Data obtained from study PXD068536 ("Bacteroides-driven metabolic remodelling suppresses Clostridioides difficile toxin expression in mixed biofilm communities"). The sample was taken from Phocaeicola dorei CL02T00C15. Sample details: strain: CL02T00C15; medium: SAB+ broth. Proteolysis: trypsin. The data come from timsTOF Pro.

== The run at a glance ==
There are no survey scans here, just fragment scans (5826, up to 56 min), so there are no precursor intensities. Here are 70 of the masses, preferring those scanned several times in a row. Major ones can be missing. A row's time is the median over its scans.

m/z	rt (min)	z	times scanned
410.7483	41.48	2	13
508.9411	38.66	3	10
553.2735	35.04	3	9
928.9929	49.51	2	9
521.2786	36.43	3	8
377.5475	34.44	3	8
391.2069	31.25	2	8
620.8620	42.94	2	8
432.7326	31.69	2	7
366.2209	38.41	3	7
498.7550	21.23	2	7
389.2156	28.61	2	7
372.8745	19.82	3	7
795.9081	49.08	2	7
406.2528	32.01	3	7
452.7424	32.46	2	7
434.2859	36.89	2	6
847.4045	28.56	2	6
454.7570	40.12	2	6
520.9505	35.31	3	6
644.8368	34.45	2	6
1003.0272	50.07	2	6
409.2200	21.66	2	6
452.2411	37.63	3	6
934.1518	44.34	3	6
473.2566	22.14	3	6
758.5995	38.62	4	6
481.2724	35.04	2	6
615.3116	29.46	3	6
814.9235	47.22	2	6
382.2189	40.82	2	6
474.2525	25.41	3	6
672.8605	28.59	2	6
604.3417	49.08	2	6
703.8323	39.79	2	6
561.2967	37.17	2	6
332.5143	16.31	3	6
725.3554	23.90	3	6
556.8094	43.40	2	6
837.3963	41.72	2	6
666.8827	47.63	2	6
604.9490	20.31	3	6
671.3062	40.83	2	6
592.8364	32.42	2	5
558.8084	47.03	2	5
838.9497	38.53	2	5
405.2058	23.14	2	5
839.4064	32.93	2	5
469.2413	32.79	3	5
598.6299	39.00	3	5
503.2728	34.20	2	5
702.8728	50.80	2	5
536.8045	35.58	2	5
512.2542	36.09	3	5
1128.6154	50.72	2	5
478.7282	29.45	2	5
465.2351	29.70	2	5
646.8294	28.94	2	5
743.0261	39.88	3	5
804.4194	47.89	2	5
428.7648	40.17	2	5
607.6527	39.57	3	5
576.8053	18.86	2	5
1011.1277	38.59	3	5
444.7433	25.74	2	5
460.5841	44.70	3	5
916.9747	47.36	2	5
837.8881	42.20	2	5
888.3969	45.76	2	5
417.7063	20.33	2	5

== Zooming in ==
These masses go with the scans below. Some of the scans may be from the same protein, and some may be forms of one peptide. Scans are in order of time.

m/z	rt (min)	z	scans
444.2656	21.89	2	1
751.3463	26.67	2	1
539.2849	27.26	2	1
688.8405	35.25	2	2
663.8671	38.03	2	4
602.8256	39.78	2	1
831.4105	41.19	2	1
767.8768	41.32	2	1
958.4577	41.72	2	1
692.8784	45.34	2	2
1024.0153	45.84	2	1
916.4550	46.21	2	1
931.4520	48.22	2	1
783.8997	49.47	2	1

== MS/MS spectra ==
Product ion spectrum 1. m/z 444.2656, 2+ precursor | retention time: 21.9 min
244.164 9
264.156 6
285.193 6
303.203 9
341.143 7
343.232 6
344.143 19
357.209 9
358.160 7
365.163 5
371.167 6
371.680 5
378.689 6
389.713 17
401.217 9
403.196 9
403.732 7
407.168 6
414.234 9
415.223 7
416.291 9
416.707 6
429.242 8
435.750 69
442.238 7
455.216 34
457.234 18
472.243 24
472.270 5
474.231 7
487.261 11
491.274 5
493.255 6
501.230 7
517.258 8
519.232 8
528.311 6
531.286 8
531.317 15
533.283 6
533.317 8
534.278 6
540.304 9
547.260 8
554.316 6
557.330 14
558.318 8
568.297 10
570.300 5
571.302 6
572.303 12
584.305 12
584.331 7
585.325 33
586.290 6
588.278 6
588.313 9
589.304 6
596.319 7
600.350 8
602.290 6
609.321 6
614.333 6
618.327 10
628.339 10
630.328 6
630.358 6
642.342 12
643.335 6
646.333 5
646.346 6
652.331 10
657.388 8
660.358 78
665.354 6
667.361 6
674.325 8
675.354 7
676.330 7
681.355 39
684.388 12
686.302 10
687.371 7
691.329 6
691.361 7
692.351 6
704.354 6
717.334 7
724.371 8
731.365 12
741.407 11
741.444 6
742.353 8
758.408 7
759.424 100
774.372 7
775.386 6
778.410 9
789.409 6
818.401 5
Possible peptides: {"KVEDIVGK": "99%"}
Source protein: Cell surface protein (F2Y61_22950, A0A5M5ZN80)
Marked peaks: 285.193 [y3-H2O], 303.203 [y3], 344.143 [internal VED], 357.209 [b3], 358.160 [internal EDI], 416.291 [y4], 435.750 [precursor-NH3^2+], 455.216 [b4-NH3], 472.243 [b4], 531.317 [y5], 557.330 [a5], 568.297 [b5-NH3], 585.325 [b5], 642.342 [y6-H2O], 643.335 [y6-NH3], 660.358 [y6], 667.361 [b6-NH3], 684.388 [b6], 741.407 [b7], 759.424 [y7]

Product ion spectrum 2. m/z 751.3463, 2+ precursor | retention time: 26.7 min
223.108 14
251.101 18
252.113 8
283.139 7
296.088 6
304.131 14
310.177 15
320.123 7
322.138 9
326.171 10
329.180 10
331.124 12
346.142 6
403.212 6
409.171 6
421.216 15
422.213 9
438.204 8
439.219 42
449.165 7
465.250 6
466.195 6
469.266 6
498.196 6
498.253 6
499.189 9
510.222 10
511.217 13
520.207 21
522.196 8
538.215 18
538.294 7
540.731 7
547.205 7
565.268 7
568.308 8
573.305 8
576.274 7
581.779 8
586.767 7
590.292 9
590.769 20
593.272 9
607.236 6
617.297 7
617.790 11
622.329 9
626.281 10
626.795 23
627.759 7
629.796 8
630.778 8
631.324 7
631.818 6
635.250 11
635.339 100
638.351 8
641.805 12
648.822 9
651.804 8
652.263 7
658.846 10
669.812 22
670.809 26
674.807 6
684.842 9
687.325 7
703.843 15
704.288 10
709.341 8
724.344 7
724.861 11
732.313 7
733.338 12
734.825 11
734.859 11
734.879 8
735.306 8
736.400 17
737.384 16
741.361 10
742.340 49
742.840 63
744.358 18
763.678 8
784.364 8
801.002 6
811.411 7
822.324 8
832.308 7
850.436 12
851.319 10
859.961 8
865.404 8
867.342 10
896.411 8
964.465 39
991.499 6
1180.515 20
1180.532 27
Possible peptides: {"YSASENNTPVEYK": "99%"}
Source protein: Cell surface protein (F2Y61_22950, A0A5M5ZN80)
Marked peaks: 223.108 [a2], 251.101 [b2], 304.131 [b3-H2O], 310.177 [y2], 322.138 [b3], 326.171 [internal PVE], 331.124 [internal SEN], 409.171 [b4], 421.216 [y3-H2O], 439.219 [y3], 510.222 [a5], 520.207 [b5-H2O], 538.215 [b5], 538.294 [y4], 581.779 [y10-H2O^2+], 590.769 [y10^2+], 617.297 [y11-H2O^2+], 617.790 [y11-NH3^2+], 635.339 [y5], 652.263 [b6], 669.812 [y12^2+], 736.400 [y6], 742.340 [precursor-H2O^2+], 742.840 [precursor-NH3^2+], 850.436 [y7], 867.342 [b8], 964.465 [y8], 1180.532 [y10]

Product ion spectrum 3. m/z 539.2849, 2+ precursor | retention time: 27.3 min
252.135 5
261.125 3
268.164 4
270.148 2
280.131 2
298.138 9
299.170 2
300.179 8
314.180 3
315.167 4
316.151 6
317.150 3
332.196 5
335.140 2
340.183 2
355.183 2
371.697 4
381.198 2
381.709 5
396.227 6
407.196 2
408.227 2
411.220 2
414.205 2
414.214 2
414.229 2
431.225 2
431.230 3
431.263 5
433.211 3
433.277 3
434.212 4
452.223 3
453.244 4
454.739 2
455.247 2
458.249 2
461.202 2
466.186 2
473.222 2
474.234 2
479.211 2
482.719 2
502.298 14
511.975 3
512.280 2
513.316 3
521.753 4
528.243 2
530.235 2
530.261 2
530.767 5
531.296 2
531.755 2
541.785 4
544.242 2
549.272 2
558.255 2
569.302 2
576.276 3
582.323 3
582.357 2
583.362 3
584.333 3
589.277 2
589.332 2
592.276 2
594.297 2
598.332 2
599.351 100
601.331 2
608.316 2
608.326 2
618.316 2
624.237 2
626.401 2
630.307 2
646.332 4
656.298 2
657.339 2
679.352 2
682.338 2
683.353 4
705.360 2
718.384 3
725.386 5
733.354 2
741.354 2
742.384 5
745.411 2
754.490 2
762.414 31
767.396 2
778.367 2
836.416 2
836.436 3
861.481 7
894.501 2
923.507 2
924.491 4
Possible peptides: {"ESVYPAVQGK": "99%"}
Source protein: Cell surface protein (F2Y61_22950, A0A5M5ZN80)
Marked peaks: 261.125 [internal YP], 268.164 [internal PAV], 298.138 [b3-H2O], 299.170 [internal AVQ], 300.179 [y6^2+], 314.180 [y3-H2O], 315.167 [y3-NH3], 316.151 [b3], 332.196 [y3], 381.709 [y7^2+], 414.229 [y4-NH3], 431.230 [internal VYPA], 431.263 [y4], 453.244 [internal PAVQG], 461.202 [b4-H2O], 479.211 [b4], 502.298 [y5], 530.767 [precursor-NH3^2+], 558.255 [b5-H2O], 576.276 [b5], 582.323 [y6-NH3], 599.351 [y6], 762.414 [y7], 861.481 [y8]

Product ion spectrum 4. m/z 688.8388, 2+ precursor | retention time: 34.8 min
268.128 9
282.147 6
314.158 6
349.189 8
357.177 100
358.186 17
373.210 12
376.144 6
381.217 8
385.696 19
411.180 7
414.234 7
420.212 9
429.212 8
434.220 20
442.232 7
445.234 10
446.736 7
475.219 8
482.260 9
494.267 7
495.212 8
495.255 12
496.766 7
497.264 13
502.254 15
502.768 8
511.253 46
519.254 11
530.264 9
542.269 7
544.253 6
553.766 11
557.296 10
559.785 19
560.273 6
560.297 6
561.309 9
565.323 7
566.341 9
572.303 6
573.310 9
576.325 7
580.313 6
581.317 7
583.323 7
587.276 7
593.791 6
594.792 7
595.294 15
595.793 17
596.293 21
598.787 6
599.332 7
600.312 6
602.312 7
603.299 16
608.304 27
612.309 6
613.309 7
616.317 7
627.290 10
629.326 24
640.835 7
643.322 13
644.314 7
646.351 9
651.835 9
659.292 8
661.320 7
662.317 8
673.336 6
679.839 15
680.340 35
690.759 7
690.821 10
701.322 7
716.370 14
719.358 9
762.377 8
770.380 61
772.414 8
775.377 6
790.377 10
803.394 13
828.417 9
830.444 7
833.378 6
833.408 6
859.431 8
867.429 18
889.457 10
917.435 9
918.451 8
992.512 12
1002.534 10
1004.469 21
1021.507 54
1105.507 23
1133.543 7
Possible peptides: {"ATVTSNSSFTSFK": "99%"}
Source protein: Fimbrillin family protein (DWW04_03820, A0A412ZJ21)
Marked peaks: 373.210 [b4], 381.217 [y3], 442.232 [b5-H2O], 482.260 [y4], 544.253 [y10-H2O^2+], 593.791 [y11-H2O^2+], 612.309 [y5-NH3], 629.326 [y5], 644.314 [y12-H2O^2+], 661.320 [b7], 679.839 [precursor-H2O^2+], 716.370 [y6], 803.394 [y7], 917.435 [y8], 1004.469 [y9], 1105.507 [y10]

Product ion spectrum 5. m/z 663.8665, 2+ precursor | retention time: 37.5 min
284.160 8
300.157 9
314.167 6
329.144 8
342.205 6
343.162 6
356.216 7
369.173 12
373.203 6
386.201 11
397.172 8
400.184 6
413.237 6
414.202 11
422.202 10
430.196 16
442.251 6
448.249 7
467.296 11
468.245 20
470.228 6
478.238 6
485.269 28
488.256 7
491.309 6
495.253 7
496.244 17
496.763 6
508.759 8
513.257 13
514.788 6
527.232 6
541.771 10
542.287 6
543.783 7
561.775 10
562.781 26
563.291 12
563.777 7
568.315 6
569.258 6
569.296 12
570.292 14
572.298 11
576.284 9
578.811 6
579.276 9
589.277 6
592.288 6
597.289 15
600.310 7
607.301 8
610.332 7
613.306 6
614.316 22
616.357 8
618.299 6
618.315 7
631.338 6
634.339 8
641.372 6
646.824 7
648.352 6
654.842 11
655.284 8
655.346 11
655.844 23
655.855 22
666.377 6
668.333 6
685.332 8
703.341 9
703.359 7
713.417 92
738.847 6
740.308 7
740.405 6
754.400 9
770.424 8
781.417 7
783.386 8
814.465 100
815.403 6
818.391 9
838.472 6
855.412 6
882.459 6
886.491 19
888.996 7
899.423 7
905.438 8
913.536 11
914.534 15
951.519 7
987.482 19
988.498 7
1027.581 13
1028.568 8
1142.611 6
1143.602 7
Possible peptides: {"ALDNVTPQIEVK": "99%"}
Source protein: Small ribosomal subunit protein uS7 (rpsG, A0A076IUG9)
Marked peaks: 300.157 [b3], 329.144 [internal DNV], 342.205 [internal IEV], 343.162 [internal LDN], 386.201 [a4], 397.172 [b4-NH3], 414.202 [b4], 430.196 [internal DNVT], 468.245 [internal PQIE], 485.269 [a5], 495.253 [b5-H2O], 496.244 [b5-NH3], 513.257 [b5], 563.291 [y10-NH3^2+], 597.289 [b6-NH3], 614.316 [b6], 616.357 [y5], 655.346 [precursor-NH3^2+], 713.417 [y6], 814.465 [y7], 913.536 [y8], 1027.581 [y9], 1142.611 [y10]

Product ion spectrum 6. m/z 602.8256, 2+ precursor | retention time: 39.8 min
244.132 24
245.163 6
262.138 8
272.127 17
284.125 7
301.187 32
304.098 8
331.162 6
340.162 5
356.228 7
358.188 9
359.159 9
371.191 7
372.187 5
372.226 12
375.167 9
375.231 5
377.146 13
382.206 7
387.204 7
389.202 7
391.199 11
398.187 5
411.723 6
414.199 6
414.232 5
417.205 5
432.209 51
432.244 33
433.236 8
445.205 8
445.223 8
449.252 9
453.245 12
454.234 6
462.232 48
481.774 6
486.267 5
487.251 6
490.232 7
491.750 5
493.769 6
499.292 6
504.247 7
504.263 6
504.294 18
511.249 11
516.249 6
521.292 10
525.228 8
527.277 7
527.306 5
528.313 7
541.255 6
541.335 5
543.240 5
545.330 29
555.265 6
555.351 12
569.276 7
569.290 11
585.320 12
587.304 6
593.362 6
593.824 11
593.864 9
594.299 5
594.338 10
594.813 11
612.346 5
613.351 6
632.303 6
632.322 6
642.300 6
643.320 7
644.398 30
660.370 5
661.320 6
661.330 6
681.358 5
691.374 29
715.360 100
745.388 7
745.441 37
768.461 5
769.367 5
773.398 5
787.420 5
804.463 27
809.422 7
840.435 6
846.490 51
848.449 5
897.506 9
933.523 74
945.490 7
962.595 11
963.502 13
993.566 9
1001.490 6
Possible peptides: {"N[+0.9840]GVSTTVIGLDK": "98%"}
Source protein: Cell surface protein (F2Y61_22950, A0A5M5ZN80)
Marked peaks: 244.132 [a3], 262.138 [y2], 272.127 [b3], 331.162 [a4], 359.159 [b4], 375.231 [y3], 389.202 [internal VSTT], 414.232 [y4-H2O], 432.244 [y4], 528.313 [y5-NH3], 543.240 [b6-H2O], 545.330 [y5], 593.824 [precursor-H2O^2+], 642.300 [b7-H2O], 644.398 [y6], 745.441 [y7], 773.398 [b8], 846.490 [y8], 933.523 [y9]

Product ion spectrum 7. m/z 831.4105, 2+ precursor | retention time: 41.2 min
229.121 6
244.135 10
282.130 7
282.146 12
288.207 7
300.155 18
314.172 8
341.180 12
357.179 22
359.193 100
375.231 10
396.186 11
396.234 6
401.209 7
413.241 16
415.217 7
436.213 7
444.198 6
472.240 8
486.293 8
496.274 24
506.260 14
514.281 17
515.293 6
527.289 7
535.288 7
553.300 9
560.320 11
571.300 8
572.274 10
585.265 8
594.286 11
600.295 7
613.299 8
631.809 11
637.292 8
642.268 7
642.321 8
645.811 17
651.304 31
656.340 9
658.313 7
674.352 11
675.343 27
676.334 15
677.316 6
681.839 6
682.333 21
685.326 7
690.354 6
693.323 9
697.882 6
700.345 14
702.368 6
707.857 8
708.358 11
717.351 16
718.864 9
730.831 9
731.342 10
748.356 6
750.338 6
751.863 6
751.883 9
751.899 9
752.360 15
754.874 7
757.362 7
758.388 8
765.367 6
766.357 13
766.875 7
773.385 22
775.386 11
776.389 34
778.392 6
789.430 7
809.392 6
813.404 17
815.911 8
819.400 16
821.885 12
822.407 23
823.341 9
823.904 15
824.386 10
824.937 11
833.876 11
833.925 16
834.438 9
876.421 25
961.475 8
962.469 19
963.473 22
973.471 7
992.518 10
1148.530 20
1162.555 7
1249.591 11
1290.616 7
Possible peptides: {"EVALTGEWTN[+0.9840]GQSIR": "95%"}
Source protein: Fimbrillin family protein (DWW04_03820, A0A412ZJ21)
Marked peaks: 229.121 [b2], 282.146 [b3-H2O], 288.207 [y2], 300.155 [b3], 375.231 [y3], 413.241 [b4], 486.293 [a5], 496.274 [b5-H2O], 514.281 [b5], 553.300 [b6-H2O], 560.320 [y5], 571.300 [b6], 658.313 [y6-NH3], 675.343 [y6], 681.839 [y12^2+], 682.333 [b7-H2O], 700.345 [b7], 708.358 [y13-H2O^2+], 717.351 [y13^2+], 758.388 [y7-H2O], 766.875 [y14^2+], 776.389 [y7], 822.407 [precursor-H2O^2+], 962.469 [y8], 963.473 [y8 13C], 1148.530 [y10], 1249.591 [y11]

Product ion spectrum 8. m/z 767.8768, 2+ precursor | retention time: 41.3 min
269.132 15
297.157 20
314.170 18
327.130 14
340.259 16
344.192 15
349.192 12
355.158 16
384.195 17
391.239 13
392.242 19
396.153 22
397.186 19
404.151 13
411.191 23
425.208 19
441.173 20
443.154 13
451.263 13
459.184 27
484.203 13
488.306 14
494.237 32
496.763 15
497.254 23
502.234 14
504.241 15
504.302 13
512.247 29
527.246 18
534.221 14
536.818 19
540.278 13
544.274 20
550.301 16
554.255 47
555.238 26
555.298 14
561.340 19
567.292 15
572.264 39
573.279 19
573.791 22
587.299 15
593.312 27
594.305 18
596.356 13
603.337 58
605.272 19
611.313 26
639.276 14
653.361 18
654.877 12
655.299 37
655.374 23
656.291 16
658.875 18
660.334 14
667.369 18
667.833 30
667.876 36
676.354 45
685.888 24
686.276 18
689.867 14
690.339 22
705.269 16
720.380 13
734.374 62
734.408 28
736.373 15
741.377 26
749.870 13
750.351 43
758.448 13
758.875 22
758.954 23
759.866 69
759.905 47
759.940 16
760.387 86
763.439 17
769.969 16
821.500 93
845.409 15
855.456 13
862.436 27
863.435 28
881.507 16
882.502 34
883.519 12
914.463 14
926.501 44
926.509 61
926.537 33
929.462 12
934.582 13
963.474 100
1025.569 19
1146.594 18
Possible peptides: {"EASGNITQMDDIIK": "99%"}
Source protein: 4-hydroxy-tetrahydrodipicolinate synthase (dapA, A0AAE4RZI4)
Marked peaks: 327.130 [b4-H2O], 441.173 [b5-H2O], 459.184 [b5], 488.306 [y4], 544.274 [a6], 554.255 [b6-H2O], 555.238 [b6-NH3], 572.264 [b6], 587.299 [y10-NH3^2+], 603.337 [y5], 655.299 [b7-H2O], 656.291 [b7-NH3], 667.833 [y12^2+], 734.374 [y6], 758.875 [precursor-H2O^2+], 845.409 [y7-NH3], 862.436 [y7], 863.435 [y7 13C], 963.474 [y8]

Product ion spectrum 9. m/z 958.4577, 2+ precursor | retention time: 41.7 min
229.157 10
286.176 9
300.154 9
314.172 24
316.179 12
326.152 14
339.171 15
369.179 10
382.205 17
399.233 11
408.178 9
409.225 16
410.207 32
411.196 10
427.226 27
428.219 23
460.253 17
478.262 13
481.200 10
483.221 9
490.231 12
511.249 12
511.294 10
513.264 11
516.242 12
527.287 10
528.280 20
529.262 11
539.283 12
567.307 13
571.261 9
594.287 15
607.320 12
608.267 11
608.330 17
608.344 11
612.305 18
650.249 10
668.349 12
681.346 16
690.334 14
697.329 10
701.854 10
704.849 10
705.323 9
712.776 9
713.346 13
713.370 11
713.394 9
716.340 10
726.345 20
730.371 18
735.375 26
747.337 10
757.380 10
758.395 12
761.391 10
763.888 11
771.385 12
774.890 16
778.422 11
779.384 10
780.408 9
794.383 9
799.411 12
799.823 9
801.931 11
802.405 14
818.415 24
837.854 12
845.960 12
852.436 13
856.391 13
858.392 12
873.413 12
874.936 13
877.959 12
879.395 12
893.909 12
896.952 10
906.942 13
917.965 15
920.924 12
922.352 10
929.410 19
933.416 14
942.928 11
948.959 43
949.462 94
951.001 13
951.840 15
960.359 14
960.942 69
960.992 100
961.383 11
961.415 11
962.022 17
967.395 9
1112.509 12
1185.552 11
Possible peptides: no peptide assigned

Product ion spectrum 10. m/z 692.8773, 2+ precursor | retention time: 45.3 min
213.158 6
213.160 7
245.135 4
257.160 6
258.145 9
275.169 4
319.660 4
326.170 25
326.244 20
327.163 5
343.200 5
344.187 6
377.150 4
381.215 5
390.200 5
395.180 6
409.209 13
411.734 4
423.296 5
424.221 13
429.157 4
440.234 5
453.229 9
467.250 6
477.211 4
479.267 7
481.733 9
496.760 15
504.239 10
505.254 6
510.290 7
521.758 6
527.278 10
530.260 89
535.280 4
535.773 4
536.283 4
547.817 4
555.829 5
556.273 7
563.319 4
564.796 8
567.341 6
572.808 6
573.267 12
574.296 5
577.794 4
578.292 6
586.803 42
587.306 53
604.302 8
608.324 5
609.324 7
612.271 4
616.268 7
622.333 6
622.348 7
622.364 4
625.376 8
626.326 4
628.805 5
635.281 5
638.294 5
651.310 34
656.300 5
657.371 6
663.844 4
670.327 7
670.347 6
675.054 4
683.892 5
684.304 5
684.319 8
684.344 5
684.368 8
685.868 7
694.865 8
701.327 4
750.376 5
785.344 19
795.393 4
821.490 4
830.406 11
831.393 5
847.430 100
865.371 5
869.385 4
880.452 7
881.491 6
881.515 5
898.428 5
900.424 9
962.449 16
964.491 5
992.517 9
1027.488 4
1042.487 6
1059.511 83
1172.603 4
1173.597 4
Possible peptides: {"VILPDPVFNDQK": "99%"}
Source protein: Small ribosomal subunit protein uS7 (rpsG, A0A076IUG9)
Marked peaks: 213.160 [b2], 257.160 [y2-H2O], 258.145 [y2-NH3], 275.169 [y2], 326.170 [internal LPD], 326.244 [b3], 390.200 [y3], 409.209 [internal PDPV], 423.296 [b4], 424.221 [y7^2+], 481.733 [y8^2+], 504.239 [y4], 530.260 [y9^2+], 556.273 [internal PDPVF], 573.267 [internal PVFND], 577.794 [y10-H2O^2+], 578.292 [y10-NH3^2+], 586.803 [y10^2+], 587.306 [y10^2+ 13C], 651.310 [y5], 684.368 [precursor-NH3^2+], 701.327 [internal PVFNDQ], 750.376 [y6], 830.406 [y7-NH3], 847.430 [y7], 881.515 [b8], 962.449 [y8], 1042.487 [y9-NH3], 1059.511 [y9], 1172.603 [y10], 1173.597 [y10 13C]

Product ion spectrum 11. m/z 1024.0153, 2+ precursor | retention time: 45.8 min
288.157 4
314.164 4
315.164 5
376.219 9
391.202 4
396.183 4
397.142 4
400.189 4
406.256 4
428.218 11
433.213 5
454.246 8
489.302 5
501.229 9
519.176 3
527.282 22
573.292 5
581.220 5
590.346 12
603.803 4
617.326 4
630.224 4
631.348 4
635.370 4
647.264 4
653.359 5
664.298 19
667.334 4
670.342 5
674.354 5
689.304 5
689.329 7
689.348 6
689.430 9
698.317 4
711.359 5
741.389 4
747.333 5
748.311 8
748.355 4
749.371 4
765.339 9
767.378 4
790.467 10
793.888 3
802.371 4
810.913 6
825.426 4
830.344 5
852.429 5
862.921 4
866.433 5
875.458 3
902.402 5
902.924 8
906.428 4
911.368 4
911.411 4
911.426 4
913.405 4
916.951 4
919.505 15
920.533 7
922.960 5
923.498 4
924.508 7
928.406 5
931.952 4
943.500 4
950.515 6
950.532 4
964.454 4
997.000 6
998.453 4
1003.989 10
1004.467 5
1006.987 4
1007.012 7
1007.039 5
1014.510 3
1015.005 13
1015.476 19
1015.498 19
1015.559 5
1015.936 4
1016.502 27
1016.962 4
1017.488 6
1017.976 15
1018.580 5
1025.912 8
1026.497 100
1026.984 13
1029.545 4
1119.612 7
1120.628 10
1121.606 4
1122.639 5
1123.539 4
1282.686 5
Possible peptides: {"LADSNYTYTVESITITGAK": "99%"}
Source protein: Fimbrillin family protein (DWW04_03820, A0A412ZJ21)
Marked peaks: 376.219 [y4], 489.302 [y5], 501.229 [b5], 590.346 [y6], 647.264 [b6-NH3], 664.298 [b6], 747.333 [b7-H2O], 748.311 [b7-NH3], 765.339 [b7], 790.467 [y8], 911.368 [b8-NH3], 919.505 [y9], 928.406 [b8], 931.952 [y17^2+], 1015.005 [precursor-H2O^2+], 1015.498 [precursor-NH3^2+], 1018.580 [y10], 1119.612 [y11], 1282.686 [y12]

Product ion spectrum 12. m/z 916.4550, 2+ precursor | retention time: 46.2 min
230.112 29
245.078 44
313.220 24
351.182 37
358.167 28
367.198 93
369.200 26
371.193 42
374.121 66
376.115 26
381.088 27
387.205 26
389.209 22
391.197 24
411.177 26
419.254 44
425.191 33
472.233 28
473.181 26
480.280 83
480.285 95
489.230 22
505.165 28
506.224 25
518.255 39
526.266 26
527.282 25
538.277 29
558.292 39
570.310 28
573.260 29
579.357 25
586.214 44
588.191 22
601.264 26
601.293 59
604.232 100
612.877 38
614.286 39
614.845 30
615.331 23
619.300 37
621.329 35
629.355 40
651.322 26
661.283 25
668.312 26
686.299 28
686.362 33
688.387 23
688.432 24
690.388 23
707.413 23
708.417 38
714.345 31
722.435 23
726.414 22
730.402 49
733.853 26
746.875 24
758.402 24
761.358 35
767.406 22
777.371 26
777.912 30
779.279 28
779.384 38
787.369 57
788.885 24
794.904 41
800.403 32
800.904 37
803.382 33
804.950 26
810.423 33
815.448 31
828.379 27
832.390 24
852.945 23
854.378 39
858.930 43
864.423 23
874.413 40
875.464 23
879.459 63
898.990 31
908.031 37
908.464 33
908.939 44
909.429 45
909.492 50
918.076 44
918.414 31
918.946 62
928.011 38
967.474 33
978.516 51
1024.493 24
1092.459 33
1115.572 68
Possible peptides: {"DEEMVLHVGDQVLYGK": "99%"}
Source protein: Co-chaperonin GroES (groS, A0A076J271)
Marked peaks: 245.078 [b2], 367.198 [y3], 374.121 [b3], 480.280 [y4], 505.165 [b4], 558.292 [y10^2+], 579.357 [y5], 586.214 [b5-H2O], 604.232 [b5], 614.845 [y11^2+], 690.388 [y6-NH3], 707.413 [y6], 854.378 [b7], 858.930 [y15^2+], 879.459 [y8], 978.516 [y9], 1115.572 [y10]

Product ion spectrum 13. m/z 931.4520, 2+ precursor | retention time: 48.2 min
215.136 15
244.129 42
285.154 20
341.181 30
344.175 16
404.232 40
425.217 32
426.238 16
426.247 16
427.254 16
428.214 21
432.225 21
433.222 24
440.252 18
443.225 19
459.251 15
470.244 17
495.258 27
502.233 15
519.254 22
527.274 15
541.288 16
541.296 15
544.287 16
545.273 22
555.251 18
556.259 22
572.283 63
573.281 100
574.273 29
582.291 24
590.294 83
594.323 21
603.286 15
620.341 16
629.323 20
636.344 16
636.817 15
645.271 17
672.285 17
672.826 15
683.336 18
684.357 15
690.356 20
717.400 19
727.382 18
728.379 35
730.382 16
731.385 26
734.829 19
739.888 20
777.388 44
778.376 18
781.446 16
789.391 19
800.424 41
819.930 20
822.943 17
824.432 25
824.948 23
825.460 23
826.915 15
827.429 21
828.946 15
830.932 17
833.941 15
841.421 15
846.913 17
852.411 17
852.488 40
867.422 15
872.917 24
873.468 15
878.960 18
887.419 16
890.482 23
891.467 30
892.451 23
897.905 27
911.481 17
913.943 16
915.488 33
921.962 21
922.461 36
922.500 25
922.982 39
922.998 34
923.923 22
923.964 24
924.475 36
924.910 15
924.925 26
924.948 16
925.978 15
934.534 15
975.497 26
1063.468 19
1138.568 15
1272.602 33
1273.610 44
Possible peptides: {"GLNFSAPLSEYTSAYNK": "99%"}
Source protein: DUF4251 domain-containing protein (CE91St7_06870, A0A076J2T9)
Marked peaks: 244.129 [y2-NH3], 285.154 [b3], 404.232 [a4], 432.225 [b4], 495.258 [y4], 502.233 [b5-NH3], 519.254 [b5], 572.283 [b6-H2O], 582.291 [y5], 590.294 [b6], 636.817 [y11^2+], 683.336 [y6], 789.391 [y14^2+], 800.424 [b8], 922.461 [precursor-H2O^2+], 1272.602 [y11], 1273.610 [y11 13C]

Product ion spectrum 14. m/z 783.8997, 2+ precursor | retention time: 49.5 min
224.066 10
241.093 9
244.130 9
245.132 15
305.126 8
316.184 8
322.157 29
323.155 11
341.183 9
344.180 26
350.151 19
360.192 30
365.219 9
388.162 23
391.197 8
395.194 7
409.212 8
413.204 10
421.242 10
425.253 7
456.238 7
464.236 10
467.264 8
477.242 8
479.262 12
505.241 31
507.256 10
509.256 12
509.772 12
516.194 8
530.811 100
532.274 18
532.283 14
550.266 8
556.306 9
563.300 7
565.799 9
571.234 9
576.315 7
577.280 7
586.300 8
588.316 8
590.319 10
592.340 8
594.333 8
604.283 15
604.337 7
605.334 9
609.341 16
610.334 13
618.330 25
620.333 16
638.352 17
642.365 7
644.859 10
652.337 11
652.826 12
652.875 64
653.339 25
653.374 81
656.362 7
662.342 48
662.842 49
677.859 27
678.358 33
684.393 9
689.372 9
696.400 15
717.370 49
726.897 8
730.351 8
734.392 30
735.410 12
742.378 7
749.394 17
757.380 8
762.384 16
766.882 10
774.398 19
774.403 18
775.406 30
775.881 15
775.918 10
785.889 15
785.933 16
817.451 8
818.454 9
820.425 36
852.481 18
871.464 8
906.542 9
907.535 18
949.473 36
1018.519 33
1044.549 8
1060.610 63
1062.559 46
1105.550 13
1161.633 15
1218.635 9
Possible peptides: {"NGSFVLEADNVVFR": "90%"}
Source protein: DUF4251 domain-containing protein (CE91St7_36030, A0A076INL3)
Marked peaks: 241.093 [b3-H2O], 388.162 [b4-H2O], 505.241 [b5], 618.330 [b6], 749.394 [y6], 820.425 [y7], 949.473 [y8], 1044.549 [y9-H2O], 1062.559 [y9], 1161.633 [y10]
Likely also present: WYLSPFPSTEVNK/2 at m/z 784.40, with 350.151 [b2], 550.266 [b4], 774.398 [y7], 1018.519 [y9], 1105.550 [y10], 1218.635 [y11]

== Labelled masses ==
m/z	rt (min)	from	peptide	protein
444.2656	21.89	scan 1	KVEDIVGK	Cell surface protein (A0A5M5ZN80)
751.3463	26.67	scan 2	YSASENNTPVEYK	Cell surface protein (A0A5M5ZN80)
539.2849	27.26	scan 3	ESVYPAVQGK	Cell surface protein (A0A5M5ZN80)
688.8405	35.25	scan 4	ATVTSNSSFTSFK	Fimbrillin family protein (A0A412ZJ21)
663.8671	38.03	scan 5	ALDNVTPQIEVK	rpsG
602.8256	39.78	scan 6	N[+0.9840]GVSTTVIGLDK	Cell surface protein (A0A5M5ZN80)
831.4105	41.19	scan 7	EVALTGEWTN[+0.9840]GQSIR	Fimbrillin family protein (A0A412ZJ21)
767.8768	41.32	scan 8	EASGNITQMDDIIK	dapA
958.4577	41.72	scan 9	unassigned	-
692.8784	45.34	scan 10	VILPDPVFNDQK	rpsG
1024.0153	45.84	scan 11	LADSNYTYTVESITITGAK	Fimbrillin family protein (A0A412ZJ21)
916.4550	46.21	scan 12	DEEMVLHVGDQVLYGK	groS
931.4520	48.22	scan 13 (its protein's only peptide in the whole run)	GLNFSAPLSEYTSAYNK	DUF4251 domain-containing protein (A0A076J2T9) (rests on one peptide)
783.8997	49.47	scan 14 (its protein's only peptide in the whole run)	NGSFVLEADNVVFR	DUF4251 domain-containing protein (A0A076INL3) (rests on one peptide)

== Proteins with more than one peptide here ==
- Scans 1, 2, 3 and 6: 4 peptides of Cell surface protein (F2Y61_22950, A0A5M5ZN80). These scans cover residues 141-148, 339-351, 357-368 and 382-391 of its 893 residues.
- Scans 4, 7 and 11: 3 peptides of Fimbrillin family protein (DWW04_03820, A0A412ZJ21). These scans cover residues 48-60, 177-195 and 279-293 of its 329 residues.
- Scans 5 and 10: 2 peptides of Small ribosomal subunit protein uS7 (rpsG, A0A076IUG9). These scans cover residues 10-21 and 67-78 of its 158 residues.